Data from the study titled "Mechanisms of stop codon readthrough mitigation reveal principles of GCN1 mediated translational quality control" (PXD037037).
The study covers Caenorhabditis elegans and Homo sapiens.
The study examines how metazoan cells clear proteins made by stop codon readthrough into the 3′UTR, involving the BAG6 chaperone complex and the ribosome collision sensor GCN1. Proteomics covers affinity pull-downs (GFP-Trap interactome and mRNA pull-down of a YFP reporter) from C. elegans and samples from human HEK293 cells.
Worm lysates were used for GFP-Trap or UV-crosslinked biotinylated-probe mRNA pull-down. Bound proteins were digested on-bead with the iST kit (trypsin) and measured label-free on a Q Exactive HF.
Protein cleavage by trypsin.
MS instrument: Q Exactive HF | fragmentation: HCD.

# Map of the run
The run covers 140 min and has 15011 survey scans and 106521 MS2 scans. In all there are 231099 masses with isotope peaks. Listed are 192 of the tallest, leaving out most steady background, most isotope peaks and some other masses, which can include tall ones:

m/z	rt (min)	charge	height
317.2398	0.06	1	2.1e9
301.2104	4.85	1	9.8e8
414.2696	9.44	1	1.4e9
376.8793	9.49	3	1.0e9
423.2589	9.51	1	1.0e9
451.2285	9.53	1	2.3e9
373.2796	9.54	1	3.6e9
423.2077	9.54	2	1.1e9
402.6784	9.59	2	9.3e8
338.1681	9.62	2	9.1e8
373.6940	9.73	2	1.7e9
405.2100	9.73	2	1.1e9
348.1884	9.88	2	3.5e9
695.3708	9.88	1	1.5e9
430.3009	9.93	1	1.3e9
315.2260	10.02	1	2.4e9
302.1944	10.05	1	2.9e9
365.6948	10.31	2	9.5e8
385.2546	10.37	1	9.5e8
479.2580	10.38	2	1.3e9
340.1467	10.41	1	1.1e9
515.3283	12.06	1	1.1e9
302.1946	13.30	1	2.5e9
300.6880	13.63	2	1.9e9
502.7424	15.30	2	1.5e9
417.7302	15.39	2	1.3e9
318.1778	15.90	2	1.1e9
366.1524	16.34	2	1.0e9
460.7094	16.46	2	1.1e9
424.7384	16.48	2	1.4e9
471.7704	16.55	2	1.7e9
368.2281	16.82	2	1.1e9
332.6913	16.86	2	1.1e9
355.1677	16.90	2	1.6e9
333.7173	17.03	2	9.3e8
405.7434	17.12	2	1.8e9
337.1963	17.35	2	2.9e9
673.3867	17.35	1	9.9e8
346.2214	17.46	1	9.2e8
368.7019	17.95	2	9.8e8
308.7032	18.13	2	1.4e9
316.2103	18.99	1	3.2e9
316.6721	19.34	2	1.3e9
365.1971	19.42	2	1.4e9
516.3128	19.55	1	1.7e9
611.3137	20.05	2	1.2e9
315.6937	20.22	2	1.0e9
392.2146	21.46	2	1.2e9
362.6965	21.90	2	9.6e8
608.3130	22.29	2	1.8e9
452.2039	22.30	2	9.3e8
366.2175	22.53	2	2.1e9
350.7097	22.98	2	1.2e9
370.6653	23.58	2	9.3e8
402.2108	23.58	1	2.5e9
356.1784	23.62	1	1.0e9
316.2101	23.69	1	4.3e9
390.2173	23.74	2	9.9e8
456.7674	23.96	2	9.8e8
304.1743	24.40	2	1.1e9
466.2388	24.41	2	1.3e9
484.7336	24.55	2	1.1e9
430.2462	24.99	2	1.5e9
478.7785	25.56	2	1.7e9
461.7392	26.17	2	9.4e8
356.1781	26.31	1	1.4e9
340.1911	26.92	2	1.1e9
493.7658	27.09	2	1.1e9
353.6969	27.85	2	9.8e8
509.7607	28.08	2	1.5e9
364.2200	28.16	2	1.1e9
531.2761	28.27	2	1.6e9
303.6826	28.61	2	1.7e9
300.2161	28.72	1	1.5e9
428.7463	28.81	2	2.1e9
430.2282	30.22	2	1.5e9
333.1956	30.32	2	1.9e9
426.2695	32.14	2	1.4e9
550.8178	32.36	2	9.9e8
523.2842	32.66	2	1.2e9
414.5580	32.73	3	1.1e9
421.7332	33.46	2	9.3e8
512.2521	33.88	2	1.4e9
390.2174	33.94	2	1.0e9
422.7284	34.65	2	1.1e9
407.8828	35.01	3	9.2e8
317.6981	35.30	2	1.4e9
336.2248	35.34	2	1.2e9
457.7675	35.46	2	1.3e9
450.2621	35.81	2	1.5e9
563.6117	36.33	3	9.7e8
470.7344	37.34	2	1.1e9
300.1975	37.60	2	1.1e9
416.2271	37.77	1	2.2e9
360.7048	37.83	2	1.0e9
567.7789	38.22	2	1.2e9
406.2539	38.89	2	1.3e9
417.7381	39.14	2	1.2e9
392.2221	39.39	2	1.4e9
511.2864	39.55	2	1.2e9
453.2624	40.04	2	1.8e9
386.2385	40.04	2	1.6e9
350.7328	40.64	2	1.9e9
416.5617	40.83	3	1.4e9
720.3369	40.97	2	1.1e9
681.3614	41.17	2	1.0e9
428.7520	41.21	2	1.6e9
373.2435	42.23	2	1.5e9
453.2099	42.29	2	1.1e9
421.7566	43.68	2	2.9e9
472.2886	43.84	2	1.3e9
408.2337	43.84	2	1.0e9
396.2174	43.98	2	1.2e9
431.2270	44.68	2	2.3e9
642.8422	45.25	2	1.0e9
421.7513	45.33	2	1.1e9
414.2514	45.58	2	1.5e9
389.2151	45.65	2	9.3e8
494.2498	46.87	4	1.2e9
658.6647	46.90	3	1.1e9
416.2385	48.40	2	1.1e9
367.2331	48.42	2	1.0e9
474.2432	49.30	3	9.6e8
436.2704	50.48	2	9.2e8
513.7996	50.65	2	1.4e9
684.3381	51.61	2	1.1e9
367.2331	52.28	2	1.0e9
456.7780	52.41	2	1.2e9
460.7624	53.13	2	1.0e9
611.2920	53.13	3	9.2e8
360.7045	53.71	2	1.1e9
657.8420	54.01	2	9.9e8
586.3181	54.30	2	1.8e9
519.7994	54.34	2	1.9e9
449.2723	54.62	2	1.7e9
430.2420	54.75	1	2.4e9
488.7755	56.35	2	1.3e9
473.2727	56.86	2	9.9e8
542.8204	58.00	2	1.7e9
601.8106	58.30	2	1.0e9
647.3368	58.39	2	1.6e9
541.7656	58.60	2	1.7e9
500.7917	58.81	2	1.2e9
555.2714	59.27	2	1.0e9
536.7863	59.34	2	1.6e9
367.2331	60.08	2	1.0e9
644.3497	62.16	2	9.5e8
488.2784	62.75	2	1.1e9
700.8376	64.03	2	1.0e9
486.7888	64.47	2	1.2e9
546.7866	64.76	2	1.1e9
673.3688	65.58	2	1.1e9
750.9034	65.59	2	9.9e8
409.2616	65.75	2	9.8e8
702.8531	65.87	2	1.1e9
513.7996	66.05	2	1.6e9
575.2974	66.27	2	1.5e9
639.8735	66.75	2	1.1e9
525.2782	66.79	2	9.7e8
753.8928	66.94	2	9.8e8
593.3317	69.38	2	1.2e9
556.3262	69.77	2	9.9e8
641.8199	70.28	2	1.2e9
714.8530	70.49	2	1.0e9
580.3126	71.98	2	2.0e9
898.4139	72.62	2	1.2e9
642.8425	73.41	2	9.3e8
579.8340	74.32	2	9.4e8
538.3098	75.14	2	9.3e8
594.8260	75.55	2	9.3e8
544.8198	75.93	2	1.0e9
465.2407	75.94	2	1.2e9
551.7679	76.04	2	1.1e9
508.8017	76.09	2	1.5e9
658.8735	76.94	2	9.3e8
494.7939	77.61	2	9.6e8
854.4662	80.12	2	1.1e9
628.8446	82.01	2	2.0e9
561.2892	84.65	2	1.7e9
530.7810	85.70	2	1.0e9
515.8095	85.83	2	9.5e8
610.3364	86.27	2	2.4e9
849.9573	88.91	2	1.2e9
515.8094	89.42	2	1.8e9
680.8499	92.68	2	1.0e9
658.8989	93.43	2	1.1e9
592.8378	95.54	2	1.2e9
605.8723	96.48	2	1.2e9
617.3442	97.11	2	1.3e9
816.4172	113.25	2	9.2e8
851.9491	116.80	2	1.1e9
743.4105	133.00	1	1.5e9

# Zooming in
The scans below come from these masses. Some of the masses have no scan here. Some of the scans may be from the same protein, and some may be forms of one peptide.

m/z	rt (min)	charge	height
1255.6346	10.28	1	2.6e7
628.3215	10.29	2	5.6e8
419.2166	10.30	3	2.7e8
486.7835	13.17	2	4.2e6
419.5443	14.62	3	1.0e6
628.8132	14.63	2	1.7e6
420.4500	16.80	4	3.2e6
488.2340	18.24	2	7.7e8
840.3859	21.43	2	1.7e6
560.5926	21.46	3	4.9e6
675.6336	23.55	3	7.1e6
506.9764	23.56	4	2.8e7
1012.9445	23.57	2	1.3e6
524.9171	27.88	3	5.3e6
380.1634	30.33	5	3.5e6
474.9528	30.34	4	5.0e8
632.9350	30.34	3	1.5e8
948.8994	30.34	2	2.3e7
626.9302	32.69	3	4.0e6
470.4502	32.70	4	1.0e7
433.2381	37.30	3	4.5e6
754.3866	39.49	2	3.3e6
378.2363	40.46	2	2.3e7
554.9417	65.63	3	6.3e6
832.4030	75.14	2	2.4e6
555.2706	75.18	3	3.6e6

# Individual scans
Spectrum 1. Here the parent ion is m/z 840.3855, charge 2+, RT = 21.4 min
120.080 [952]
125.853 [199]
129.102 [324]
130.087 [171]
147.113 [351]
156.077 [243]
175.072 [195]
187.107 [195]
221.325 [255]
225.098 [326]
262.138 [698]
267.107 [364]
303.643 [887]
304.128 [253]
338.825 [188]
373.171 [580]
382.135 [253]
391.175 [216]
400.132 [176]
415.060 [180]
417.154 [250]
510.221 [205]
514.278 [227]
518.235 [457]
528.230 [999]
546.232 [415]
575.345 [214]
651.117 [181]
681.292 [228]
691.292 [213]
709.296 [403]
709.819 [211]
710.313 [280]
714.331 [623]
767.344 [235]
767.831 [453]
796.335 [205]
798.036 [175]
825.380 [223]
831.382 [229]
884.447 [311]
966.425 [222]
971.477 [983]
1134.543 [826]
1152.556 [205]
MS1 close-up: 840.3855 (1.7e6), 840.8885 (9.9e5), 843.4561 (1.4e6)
Peak assignments:
imm F	120.080
y1-H2O	129.102
y1-NH3	130.087
y1	147.113
b2	175.072
SH internal	225.098
y2	262.138
HE internal	267.107
b3-H2O	304.128
y3-H2O	373.171
HED internal	382.135
a5	518.235
b5	546.232
b6-H2O	691.292
b6	709.296
b12^2+	709.819
y5	714.331
b13^2+	767.344
b7	796.335
p-H2O^2+	831.382
y7	884.447
b9	966.425
y8	971.477
y9	1134.543
What it could be: {"SSFSHYSGLK[+58.0055]HEDK": "75%"}
From: SERPINE1 mRNA-binding protein 1 (SERBP1, Q8NC51, Homo sapiens), if the peptide is right

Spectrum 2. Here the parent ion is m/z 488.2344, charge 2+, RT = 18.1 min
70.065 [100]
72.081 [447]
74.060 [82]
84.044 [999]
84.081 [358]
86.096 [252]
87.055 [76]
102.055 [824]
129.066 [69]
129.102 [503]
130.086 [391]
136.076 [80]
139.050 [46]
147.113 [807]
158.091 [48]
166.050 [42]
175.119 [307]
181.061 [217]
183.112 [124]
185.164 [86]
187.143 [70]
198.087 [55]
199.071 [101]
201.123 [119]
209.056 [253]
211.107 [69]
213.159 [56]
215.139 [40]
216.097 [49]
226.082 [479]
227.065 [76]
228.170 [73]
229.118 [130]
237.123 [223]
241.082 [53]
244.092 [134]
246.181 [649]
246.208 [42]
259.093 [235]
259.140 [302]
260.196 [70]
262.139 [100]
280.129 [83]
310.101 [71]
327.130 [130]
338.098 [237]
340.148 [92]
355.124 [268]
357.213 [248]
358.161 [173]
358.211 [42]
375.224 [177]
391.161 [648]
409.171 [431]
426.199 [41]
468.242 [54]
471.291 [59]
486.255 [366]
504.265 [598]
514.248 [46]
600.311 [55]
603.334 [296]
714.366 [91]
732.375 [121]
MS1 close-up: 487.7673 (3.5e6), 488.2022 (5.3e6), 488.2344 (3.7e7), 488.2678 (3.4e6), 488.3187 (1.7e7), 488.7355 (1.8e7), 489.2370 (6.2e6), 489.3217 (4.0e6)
Peak assignments:
imm V	72.081
imm E-H2O	84.044
imm K-NH3	84.081
imm N	87.055
a1	102.055
y1-H2O	129.102
y1-NH3	130.086
y1	147.113
EV-CO internal	201.123
EV-H2O internal	211.107
a2	216.097
b2-H2O	226.082
b2-NH3	227.065
y2-H2O	228.170
EV internal	229.118
EE-H2O internal	241.082
b2	244.092
y2	246.181
EE internal	259.093
EVE-H2O internal	340.148
b3-H2O	355.124
y3-H2O	357.213
EVE internal	358.161
y3	375.224
y4-H2O	486.255
y4	504.265
y5	603.334
y6-H2O	714.366
y6	732.375
What it could be: {"ENEVEEVK": "99%"}
From: SERPINE1 mRNA-binding protein 1 (SERBP1, Q8NC51, Homo sapiens)

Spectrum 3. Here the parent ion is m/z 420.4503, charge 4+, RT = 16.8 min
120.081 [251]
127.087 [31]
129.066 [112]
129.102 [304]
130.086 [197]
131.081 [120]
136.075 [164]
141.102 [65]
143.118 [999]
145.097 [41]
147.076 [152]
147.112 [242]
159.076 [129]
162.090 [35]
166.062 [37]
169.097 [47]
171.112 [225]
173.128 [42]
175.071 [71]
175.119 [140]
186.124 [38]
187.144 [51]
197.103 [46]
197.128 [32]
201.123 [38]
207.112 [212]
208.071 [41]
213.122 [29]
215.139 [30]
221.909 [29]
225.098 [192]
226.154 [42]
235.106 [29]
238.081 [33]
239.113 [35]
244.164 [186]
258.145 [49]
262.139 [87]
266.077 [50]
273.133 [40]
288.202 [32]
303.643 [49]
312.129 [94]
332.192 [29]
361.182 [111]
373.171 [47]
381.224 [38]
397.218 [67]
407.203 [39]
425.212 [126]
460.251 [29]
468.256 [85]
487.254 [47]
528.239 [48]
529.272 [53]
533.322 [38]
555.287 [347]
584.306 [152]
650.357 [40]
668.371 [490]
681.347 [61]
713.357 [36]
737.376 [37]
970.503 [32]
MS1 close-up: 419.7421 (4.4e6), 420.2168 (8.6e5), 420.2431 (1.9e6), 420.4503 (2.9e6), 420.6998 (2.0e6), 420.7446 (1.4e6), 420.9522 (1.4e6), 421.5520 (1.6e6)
Peak assignments:
imm F	120.081
y1-H2O	129.102
y1-NH3	130.086
imm Y	136.075
a2	147.076
y1	147.112
b2	175.071
y2	262.139
y3-H2O	373.171
y4	528.239
y5	713.357
y8	970.503
What it could be: {"SSFSHYSGLK[+57.0215]HEDK": "40%"}
From: SERPINE1 mRNA-binding protein 1 (SERBP1, Q8NC51, Homo sapiens), if the peptide is right

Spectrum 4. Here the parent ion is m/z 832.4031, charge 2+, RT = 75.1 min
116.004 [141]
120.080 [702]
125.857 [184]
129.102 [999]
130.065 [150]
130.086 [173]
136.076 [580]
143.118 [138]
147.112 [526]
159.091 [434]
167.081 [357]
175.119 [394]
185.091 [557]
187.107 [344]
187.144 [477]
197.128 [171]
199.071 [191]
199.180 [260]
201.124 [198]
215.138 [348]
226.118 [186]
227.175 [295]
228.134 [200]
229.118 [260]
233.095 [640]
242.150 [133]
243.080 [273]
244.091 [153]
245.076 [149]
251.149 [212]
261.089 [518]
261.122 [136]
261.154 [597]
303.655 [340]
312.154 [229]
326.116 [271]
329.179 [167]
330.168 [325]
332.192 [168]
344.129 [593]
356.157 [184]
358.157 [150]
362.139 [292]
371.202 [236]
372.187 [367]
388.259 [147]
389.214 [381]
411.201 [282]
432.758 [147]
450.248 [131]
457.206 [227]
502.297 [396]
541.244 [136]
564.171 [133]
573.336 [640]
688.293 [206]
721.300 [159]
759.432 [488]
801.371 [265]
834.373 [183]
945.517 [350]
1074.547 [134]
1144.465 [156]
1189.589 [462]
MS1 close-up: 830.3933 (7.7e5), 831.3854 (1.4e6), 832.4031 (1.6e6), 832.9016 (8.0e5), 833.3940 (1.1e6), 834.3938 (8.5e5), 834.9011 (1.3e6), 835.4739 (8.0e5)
Peak assignments:
y1-H2O	129.102
y1-NH3	130.086
y1	147.112
imm W	159.091
a2	233.095
b2-H2O	243.080
b2	261.089
y2	261.154
TLD-H2O internal	312.154
TLD internal	330.168
b3-H2O	344.129
LDE internal	358.157
b3	362.139
y3-H2O	371.202
y3-NH3	372.187
y3	389.214
b4-H2O	457.206
y4	502.297
y5	573.336
y6	759.432
y7	945.517
y8	1074.547
y9	1189.589
What it could be: {"EMTLDEWK[+58.0055]AIQNK": "75%"}
From: SERPINE1 mRNA-binding protein 1 (SERBP1, Q8NC51, Homo sapiens), if the peptide is right

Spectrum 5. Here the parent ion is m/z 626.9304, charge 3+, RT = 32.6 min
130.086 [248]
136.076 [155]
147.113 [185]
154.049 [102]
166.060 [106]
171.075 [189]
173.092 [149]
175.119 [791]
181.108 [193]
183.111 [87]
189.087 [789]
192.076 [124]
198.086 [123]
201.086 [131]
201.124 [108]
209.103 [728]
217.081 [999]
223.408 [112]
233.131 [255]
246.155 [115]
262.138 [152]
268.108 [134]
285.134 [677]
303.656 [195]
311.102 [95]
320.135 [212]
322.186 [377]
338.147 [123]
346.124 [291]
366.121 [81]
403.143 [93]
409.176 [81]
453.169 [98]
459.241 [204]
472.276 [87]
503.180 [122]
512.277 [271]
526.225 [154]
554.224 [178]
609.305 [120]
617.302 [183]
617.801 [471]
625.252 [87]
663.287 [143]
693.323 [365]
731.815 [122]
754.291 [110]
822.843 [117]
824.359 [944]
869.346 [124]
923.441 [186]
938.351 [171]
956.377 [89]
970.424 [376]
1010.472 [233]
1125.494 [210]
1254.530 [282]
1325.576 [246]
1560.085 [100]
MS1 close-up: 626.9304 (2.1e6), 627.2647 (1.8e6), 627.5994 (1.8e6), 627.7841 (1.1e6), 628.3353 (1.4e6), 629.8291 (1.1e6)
Peak assignments:
EA-CO internal	173.092
y1	175.119
AH-CO internal	181.108
a2	189.087
EA internal	201.086
AH internal	209.103
b2	217.081
HF internal	285.134
EAH-H2O internal	320.135
y2	322.186
EAH internal	338.147
b3	346.124
MD[-18.0106]H internal	366.121
AEDS internal	403.143
HAED internal	453.169
y3	459.241
MD[-18.0106]HH internal	503.180
a5	526.225
b5	554.224
b6	625.252
y11^2+	663.287
y5	693.323
y12^2+	731.815
b7	754.291
y14-H2O^2+	822.843
y6	824.359
y7	923.441
b9-H2O	938.351
b9	956.377
y8	1010.472
y9	1125.494
y10	1254.530
y11	1325.576
What it could be: {"SEEAHAEDSVMD[-18.0106]HHFR": "90%"}
From: SERPINE1 mRNA-binding protein 1 (SERBP1, Q8NC51, Homo sapiens)

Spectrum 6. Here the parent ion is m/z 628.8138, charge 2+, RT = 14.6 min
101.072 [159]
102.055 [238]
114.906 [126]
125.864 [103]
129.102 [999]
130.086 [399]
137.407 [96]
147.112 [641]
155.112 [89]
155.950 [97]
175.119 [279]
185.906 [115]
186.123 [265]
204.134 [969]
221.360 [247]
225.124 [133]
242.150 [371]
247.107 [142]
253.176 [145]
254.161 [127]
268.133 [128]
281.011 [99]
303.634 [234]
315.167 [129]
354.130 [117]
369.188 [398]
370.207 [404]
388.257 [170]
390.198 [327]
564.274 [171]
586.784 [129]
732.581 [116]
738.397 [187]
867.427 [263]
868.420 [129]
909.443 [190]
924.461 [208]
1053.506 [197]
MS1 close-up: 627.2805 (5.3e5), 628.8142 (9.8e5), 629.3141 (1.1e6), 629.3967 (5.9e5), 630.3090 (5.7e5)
Peak assignments:
imm Q	101.072
imm E	102.055
y1-H2O	129.102
y1-NH3	130.086
y1	147.112
y2-H2O	186.123
y2	204.134
QL internal	242.150
b2	254.161
y3-H2O	315.167
b3	369.188
QQL internal	370.207
y4	390.198
b6	738.397
b7	867.427
b8	924.461
b9	1053.506
What it could be: {"RPDQQLQ[+0.9840]GEGK": "90%"}
From: SERPINE1 mRNA-binding protein 1 (SERBP1, Q8NC51, Homo sapiens)

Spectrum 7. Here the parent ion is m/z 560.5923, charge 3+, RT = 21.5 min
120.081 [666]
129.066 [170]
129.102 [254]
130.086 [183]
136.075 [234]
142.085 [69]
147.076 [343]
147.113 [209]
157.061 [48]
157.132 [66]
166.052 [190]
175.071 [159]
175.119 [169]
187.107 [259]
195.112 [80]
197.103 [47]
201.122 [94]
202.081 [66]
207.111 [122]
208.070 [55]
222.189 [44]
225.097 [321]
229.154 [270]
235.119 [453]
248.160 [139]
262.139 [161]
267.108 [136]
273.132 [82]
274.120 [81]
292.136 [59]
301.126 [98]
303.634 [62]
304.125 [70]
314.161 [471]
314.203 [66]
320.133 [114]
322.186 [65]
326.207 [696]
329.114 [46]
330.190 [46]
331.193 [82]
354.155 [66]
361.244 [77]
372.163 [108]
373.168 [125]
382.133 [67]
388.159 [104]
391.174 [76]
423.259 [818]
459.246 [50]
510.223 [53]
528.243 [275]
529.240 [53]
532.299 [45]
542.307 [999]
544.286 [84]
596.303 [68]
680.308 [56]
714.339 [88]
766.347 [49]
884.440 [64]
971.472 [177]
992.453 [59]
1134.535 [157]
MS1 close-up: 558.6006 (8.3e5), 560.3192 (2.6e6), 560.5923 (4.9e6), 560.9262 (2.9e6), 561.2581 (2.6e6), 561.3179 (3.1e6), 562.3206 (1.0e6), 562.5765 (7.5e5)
Peak assignments:
imm F	120.081
y1-H2O	129.102
y1-NH3	130.086
imm Y	136.075
a2	147.076
y1	147.113
b2-H2O	157.061
b2	175.071
y2	262.139
b3-H2O	304.125
FSH-H2O internal	354.155
FSH internal	372.163
y3-H2O	373.168
HED internal	382.133
SHY internal	388.159
y4-H2O	510.223
y4	528.243
y5	714.339
y7	884.440
y8	971.472
y9	1134.535
What it could be: {"SSFSHYSGLK[+58.0055]HEDK": "75%"}
From: SERPINE1 mRNA-binding protein 1 (SERBP1, Q8NC51, Homo sapiens), if the peptide is right

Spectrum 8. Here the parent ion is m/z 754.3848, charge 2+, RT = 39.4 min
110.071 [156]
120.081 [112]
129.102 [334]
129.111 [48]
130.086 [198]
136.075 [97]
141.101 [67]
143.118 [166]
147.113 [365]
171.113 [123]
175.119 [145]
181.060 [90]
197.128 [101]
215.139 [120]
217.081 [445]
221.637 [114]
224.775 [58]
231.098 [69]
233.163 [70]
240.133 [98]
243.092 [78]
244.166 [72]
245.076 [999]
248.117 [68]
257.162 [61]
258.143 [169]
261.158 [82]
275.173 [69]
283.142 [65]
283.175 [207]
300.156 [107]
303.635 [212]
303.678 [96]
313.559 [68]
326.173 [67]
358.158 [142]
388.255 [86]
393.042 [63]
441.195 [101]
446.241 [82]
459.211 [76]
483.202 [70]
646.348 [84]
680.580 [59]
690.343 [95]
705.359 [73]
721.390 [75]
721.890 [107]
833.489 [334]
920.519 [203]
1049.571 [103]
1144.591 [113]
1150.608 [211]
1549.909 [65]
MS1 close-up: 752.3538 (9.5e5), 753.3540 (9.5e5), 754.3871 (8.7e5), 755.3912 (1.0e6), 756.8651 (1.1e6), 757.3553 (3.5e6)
Peak assignments:
y1-H2O	129.102
y1-NH3	130.086
imm Y	136.075
y1	147.113
LT-H2O internal	197.128
LT internal	215.139
a2	217.081
TE internal	231.098
b2	245.076
y2-H2O	257.162
y2-NH3	258.143
y2	275.173
PK[+57.0215] internal	283.175
b3	358.158
y3	388.255
b4-H2O	441.195
PK[+57.0215]Y internal	446.241
b4	459.211
y6	833.489
y7	920.519
y8	1049.571
y9	1150.608
What it could be: {"DELTESPK[+57.0215]YIQK": "70%"}
From: SERPINE1 mRNA-binding protein 1 (SERBP1, Q8NC51, Homo sapiens), if the peptide is right

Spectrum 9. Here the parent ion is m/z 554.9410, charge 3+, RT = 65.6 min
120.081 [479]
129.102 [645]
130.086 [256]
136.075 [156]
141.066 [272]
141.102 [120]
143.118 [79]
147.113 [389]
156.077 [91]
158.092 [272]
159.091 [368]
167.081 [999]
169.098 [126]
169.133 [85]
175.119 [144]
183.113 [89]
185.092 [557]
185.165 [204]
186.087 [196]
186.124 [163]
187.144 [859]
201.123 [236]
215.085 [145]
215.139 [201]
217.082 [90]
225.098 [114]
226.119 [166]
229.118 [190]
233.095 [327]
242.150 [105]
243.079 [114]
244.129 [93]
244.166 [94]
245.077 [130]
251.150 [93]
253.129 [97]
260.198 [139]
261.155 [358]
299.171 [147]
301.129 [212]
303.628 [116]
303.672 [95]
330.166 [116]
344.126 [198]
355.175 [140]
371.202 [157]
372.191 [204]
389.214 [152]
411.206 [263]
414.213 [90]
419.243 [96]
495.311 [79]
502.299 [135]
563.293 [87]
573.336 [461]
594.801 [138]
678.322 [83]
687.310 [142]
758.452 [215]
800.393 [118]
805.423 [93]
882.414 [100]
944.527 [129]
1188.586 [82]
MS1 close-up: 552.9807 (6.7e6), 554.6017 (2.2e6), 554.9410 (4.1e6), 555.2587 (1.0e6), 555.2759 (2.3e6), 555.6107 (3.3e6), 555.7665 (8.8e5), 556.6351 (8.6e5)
Peak assignments:
y1-H2O	129.102
y1-NH3	130.086
y1	147.113
imm W	159.091
a2	233.095
b2-H2O	243.079
y2-NH3	244.129
y2	261.155
TLD internal	330.166
b3-H2O	344.126
y3-H2O	371.202
y3-NH3	372.191
y3	389.214
y4	502.299
y5	573.336
y9^2+	594.801
y6	758.452
y7	944.527
y9	1188.586
What it could be: {"EMTLDEWK[+57.0215]AIQNK": "90%"}
From: SERPINE1 mRNA-binding protein 1 (SERBP1, Q8NC51, Homo sapiens)

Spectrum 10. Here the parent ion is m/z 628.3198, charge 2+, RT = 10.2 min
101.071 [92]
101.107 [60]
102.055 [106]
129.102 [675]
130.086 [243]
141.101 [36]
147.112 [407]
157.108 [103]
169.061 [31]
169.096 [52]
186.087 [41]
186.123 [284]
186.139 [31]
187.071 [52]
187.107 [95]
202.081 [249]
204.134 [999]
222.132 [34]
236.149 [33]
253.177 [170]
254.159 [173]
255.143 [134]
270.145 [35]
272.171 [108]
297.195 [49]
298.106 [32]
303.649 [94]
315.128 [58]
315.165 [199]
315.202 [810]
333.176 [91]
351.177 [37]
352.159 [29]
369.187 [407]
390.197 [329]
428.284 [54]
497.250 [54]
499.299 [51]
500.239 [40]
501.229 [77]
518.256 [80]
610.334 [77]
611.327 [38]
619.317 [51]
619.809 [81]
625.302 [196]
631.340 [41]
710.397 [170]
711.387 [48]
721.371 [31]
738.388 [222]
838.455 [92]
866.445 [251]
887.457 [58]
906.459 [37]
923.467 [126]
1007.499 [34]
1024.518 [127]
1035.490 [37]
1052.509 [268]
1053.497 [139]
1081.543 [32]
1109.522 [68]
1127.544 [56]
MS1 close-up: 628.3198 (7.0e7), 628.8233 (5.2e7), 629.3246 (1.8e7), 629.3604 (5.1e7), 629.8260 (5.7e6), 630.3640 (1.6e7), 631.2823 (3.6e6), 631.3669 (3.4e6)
Relative to scan 6, this peptide measures about 0.99 Da lighter. The peaks in common include scan 6's b2, b3, b6, y1, y2 and y4. Shifted by that mass: that scan's b7 to 866.445, b8 to 923.467, b9 to 1052.509.
Peak assignments:
imm Q	101.071
imm K	101.107
imm E	102.055
y1-H2O	129.102
y1-NH3	130.086
y1	147.112
GE-H2O internal	169.061
QG internal	186.087
y2-H2O	186.123
GE internal	187.071
y2-NH3	187.107
y2	204.134
b2-H2O	236.149
b2	254.159
QGE internal	315.128
y3-H2O	315.165
y3	333.176
b3-H2O	351.177
b3-NH3	352.159
b3	369.187
y4	390.197
b4	497.250
y5-NH3	501.229
y5	518.256
p-H2O^2+	619.317
p-NH3^2+	619.809
b5	625.302
y6	631.340
a6	710.397
b6	738.388
a7	838.455
b7	866.445
y8	887.457
b8	923.467
a9	1024.518
b9-NH3	1035.490
b9	1052.509
a10	1081.543
b10	1109.522
What it could be: {"RPDQQLQGEGK": "99%"}
From: SERPINE1 mRNA-binding protein 1 (SERBP1, Q8NC51, Homo sapiens)

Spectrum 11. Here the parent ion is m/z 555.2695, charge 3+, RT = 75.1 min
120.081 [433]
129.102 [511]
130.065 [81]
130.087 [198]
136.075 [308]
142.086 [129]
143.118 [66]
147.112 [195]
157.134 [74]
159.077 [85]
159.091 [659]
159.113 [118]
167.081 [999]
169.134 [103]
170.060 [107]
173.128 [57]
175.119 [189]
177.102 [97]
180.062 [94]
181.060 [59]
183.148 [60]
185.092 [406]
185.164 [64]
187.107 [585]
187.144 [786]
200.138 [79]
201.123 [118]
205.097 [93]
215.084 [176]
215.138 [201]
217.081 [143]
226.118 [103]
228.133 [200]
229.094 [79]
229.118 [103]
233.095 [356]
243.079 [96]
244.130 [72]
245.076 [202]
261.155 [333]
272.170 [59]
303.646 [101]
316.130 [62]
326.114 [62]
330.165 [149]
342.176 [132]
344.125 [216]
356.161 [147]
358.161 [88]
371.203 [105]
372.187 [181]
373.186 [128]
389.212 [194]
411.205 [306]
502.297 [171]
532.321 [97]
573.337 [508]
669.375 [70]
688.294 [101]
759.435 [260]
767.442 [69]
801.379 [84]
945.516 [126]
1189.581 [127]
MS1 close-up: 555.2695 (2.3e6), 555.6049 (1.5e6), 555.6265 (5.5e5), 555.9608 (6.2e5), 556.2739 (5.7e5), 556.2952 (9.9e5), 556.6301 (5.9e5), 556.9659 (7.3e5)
Against scan 9, the neutral mass is about 0.99 Da heavier. Shared peaks include scan 9's y1, y2, y3, y4 and y5. Shifted by that mass: scan 9's y6 to 759.435, y7 to 945.516, y9 to 1189.581.
Peak assignments:
y1-H2O	129.102
y1-NH3	130.087
y1	147.112
imm W	159.091
a2	233.095
b2-H2O	243.079
y2-NH3	244.130
y2	261.155
TLD internal	330.165
b3-H2O	344.125
LDE internal	358.161
y3-H2O	371.203
y3-NH3	372.187
y3	389.212
y4	502.297
y5	573.337
y6	759.435
y7	945.516
y9	1189.581
What it could be: {"EMTLDEWK[+58.0055]AIQNK": "75%"}
From: SERPINE1 mRNA-binding protein 1 (SERBP1, Q8NC51, Homo sapiens), if the peptide is right

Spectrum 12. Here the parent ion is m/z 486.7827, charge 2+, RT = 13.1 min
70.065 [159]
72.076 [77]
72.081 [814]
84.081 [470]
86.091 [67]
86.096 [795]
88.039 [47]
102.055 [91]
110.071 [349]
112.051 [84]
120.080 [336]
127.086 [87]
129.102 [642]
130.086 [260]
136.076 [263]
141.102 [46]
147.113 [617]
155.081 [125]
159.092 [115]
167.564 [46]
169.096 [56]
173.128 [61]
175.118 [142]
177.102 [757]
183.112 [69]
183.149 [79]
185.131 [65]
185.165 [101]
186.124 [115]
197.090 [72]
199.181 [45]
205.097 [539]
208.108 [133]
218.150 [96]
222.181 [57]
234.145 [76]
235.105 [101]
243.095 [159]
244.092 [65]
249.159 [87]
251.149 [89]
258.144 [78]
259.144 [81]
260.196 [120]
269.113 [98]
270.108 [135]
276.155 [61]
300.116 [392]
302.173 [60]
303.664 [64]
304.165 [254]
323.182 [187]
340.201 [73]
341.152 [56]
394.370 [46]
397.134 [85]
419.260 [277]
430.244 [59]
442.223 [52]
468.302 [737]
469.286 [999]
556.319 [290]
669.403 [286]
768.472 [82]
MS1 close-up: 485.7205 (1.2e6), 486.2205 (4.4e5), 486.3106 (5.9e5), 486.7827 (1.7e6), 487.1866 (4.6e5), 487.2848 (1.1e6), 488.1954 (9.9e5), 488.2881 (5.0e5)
Peak assignments:
imm V	72.081
imm K-NH3	84.081
imm L/I	86.096
imm H	110.071
imm F	120.080
y1-H2O	129.102
y1-NH3	130.086
y1	147.113
a2	177.102
b2	205.097
y2	234.145
LH internal	251.149
b3	304.165
HK[+57.0215] internal	323.182
y3	419.260
y4	556.319
y5	669.403
y6	768.472
What it could be: {"GFVLHK[+57.0215]SK": "75%"}
From: SERPINE1 mRNA-binding protein 1 (SERBP1, Q8NC51, Homo sapiens), if the peptide is right

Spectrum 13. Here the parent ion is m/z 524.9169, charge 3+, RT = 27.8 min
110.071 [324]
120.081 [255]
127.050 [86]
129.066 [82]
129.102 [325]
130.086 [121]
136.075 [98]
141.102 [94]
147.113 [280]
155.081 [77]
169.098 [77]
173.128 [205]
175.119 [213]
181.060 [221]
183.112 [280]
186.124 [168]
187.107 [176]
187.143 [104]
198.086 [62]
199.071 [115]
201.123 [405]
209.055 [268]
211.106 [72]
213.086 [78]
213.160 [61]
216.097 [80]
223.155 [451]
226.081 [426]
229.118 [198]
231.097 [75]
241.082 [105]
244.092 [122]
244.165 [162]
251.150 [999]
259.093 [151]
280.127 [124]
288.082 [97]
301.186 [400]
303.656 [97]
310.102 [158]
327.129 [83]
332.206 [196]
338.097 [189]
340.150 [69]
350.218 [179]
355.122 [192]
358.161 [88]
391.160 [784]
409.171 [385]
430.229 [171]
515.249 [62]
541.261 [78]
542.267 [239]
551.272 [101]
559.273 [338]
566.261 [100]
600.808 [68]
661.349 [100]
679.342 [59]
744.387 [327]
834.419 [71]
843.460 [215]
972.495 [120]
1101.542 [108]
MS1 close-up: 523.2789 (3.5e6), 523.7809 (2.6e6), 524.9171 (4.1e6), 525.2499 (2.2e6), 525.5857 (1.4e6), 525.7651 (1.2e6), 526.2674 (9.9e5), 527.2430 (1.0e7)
Relative to scan 2, this peptide measures about 597.27 Da heavier. Recurring here: that scan's b2 and y1. Moved by the same mass: scan 2's y2 to 843.460 (y7 here), y3 to 972.495 (y8 here), y4 to 1101.542 (y9 here).
Peak assignments:
y1-H2O	129.102
y1-NH3	130.086
y1	147.113
a2	216.097
b2-H2O	226.081
b2	244.092
y2	244.165
y3	301.186
EVE-H2O internal	340.150
b3-H2O	355.122
EVE internal	358.161
y4	430.229
y5-H2O	541.261
y9-H2O^2+	542.267
y9^2+	551.272
y5	559.273
y10^2+	600.808
y6	744.387
y7	843.460
y8	972.495
y9	1101.542
What it could be: {"ENEVEEVK[+57.0215]EEGPK": "90%"}
From: SERPINE1 mRNA-binding protein 1 (SERBP1, Q8NC51, Homo sapiens)

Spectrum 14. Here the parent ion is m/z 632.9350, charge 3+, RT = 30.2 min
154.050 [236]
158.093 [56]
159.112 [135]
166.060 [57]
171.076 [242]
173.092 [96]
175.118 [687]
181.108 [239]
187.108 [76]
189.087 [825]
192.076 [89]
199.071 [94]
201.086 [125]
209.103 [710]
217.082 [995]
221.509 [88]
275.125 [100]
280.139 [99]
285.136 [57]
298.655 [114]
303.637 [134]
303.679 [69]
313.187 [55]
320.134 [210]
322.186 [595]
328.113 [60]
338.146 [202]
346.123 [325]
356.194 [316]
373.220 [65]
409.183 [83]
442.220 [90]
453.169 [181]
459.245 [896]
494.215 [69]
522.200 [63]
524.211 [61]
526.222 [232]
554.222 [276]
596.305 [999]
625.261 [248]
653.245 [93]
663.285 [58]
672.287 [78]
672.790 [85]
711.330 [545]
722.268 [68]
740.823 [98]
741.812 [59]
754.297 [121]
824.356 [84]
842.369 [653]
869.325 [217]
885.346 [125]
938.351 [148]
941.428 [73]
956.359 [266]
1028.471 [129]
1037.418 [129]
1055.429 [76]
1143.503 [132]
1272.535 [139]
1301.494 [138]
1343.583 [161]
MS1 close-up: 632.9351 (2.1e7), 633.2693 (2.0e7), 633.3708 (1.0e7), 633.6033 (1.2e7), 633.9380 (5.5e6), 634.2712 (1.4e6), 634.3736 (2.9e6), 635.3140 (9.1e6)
Against scan 5, this peptide measures about 18.01 Da heavier. The peaks in common include scan 5's b3, b5, b6, b7, b9, y1, y2 and y3. Moved by the same mass: that scan's y5 to 711.330, y6 to 842.369, y8 to 1028.471, y9 to 1143.503, y10 to 1272.535.
Peak assignments:
y1-NH3	158.093
SV-CO internal	159.112
EA-CO internal	173.092
y1	175.118
AH-CO internal	181.108
SV internal	187.108
a2	189.087
b2-H2O	199.071
EA internal	201.086
AH internal	209.103
b2	217.082
HH internal	275.125
AHA internal	280.139
HF internal	285.136
y4^2+	298.655
EAH-H2O internal	320.134
y2	322.186
b3-H2O	328.113
EAH internal	338.146
b3	346.123
EAHA internal	409.183
y3-NH3	442.220
HAED internal	453.169
y3	459.245
a5	526.222
b5	554.222
y4	596.305
b6	625.261
y11-H2O^2+	663.285
y11^2+	672.287
y11^2+ isotope	672.790
y5	711.330
y12^2+	740.823
b7	754.297
y6-H2O	824.356
y6	842.369
b8	869.325
b9-H2O	938.351
y7	941.428
b9	956.359
y8	1028.471
b10-H2O	1037.418
b10	1055.429
y9	1143.503
y10	1272.535
b12	1301.494
y11	1343.583
What it could be: {"SEEAHAEDSVMDHHFR": "99%"}
From: SERPINE1 mRNA-binding protein 1 (SERBP1, Q8NC51, Homo sapiens)

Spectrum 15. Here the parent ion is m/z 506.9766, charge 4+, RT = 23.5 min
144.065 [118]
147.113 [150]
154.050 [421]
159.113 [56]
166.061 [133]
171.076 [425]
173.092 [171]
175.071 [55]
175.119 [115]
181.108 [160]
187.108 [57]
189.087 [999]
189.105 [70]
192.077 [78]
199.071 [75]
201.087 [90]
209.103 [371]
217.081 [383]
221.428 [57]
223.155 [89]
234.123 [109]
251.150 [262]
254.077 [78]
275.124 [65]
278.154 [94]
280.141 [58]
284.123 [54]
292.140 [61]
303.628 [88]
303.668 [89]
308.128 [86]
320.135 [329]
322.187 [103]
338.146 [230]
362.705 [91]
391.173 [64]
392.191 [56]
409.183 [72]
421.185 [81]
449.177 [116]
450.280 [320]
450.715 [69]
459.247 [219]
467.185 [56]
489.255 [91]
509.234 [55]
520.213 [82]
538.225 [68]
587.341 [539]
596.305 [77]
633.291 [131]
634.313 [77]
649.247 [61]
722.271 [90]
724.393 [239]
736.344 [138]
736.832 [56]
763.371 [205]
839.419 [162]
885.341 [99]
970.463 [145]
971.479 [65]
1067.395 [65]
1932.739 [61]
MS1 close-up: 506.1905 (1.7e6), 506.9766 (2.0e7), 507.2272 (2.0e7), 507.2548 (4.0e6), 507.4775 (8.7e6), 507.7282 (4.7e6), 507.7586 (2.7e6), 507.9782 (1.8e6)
Against scan 14, the neutral mass is about 128.09 Da heavier. Shared peaks include scan 14's b2. Shifted by that mass, divided by the ion's charge: scan 14's y2 to 450.280 (y3 here), y3 to 587.341 (y4 here), y4 to 724.393 (y5 here), y4^2+ to 362.705 (y5^2+ here), y5 to 839.419 (y6 here).
Peak assignments:
y1	147.113
a2	189.087
b2-H2O	199.071
b2	217.081
AHA internal	280.141
EAH-H2O internal	320.135
EAH internal	338.146
y5^2+	362.705
EAHA internal	409.183
y3	450.280
EEAH internal	467.185
y4	587.341
y5	724.393
y12^2+	736.344
y6	839.419
y7	970.463
What it could be: {"SEEAHAEDSVMDHHFRK": "99%"}
From: SERPINE1 mRNA-binding protein 1 (SERBP1, Q8NC51, Homo sapiens)

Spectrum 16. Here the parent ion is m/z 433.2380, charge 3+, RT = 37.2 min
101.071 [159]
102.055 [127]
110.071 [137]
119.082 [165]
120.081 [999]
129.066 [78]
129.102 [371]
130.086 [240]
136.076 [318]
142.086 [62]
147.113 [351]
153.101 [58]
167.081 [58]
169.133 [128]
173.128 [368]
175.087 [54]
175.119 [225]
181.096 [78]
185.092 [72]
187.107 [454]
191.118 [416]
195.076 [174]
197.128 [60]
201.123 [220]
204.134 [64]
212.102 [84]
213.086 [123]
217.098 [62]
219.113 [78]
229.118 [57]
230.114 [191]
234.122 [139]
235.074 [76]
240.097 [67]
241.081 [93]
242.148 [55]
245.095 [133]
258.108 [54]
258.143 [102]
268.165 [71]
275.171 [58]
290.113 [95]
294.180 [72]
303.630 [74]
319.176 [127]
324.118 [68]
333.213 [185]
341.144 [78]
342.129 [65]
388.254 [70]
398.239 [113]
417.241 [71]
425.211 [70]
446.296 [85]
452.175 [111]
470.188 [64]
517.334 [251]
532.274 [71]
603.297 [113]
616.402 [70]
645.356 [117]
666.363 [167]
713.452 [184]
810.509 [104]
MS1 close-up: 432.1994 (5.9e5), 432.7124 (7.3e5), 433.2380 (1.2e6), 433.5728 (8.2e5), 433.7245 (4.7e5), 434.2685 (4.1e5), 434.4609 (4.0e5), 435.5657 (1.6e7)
Peak assignments:
imm Q	101.071
a1	102.055
y1-H2O	129.102
y1-NH3	130.086
y1	147.113
b2-H2O	241.081
y2	333.213
b3-H2O	342.129
y3	446.296
b4-H2O	470.188
y4	517.334
y5	616.402
y6	713.452
y7	810.509
What it could be: {"EETQPPVALK[+58.0055]K": "75%"}
From: SERPINE1 mRNA-binding protein 1 (SERBP1, Q8NC51, Homo sapiens), if the peptide is right

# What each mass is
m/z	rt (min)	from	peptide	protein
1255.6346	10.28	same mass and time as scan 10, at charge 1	RPDQQLQGEGK	SERBP1
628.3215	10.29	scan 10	RPDQQLQGEGK	SERBP1
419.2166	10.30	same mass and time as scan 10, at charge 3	RPDQQLQGEGK	SERBP1
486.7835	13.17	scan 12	GFVLHK[+57.0215]SK (uncertain)	SERBP1, if the peptide is right
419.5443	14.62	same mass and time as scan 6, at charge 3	RPDQQLQ[+0.9840]GEGK	SERBP1
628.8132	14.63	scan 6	RPDQQLQ[+0.9840]GEGK	SERBP1
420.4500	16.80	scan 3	SSFSHYSGLK[+57.0215]HEDK (only a guess)	SERBP1, if the peptide is right
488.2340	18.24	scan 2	ENEVEEVK	SERBP1
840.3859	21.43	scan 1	SSFSHYSGLK[+58.0055]HEDK (uncertain)	SERBP1, if the peptide is right
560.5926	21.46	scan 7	SSFSHYSGLK[+58.0055]HEDK (uncertain)	SERBP1, if the peptide is right
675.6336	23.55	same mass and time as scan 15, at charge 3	SEEAHAEDSVMDHHFRK	SERBP1
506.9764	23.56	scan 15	SEEAHAEDSVMDHHFRK	SERBP1
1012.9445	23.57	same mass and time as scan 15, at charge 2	SEEAHAEDSVMDHHFRK	SERBP1
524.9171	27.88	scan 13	ENEVEEVK[+57.0215]EEGPK	SERBP1
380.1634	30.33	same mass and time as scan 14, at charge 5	SEEAHAEDSVMDHHFR	SERBP1
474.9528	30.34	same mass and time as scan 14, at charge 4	SEEAHAEDSVMDHHFR	SERBP1
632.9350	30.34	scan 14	SEEAHAEDSVMDHHFR	SERBP1
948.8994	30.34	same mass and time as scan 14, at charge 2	SEEAHAEDSVMDHHFR	SERBP1
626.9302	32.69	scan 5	SEEAHAEDSVMD[-18.0106]HHFR	SERBP1
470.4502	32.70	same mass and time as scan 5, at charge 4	SEEAHAEDSVMD[-18.0106]HHFR	SERBP1
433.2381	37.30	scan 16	EETQPPVALK[+58.0055]K (uncertain)	SERBP1, if the peptide is right
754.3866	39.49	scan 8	DELTESPK[+57.0215]YIQK (uncertain)	SERBP1, if the peptide is right
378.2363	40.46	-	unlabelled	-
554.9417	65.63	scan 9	EMTLDEWK[+57.0215]AIQNK	SERBP1
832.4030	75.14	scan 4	EMTLDEWK[+58.0055]AIQNK (uncertain)	SERBP1, if the peptide is right
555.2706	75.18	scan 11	EMTLDEWK[+58.0055]AIQNK (uncertain)	SERBP1, if the peptide is right

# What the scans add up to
- Scans 2, 5, 6, 9, 10, 13, 14 and 15: 6 peptides of SERPINE1 mRNA-binding protein 1 (SERBP1, Q8NC51, Homo sapiens). These scans cover residues 112-122, 274-299 and 330-346 of its 408 residues. Scans 1, 3, 4, 7, 8, 11, 12 and 16 may belong here too.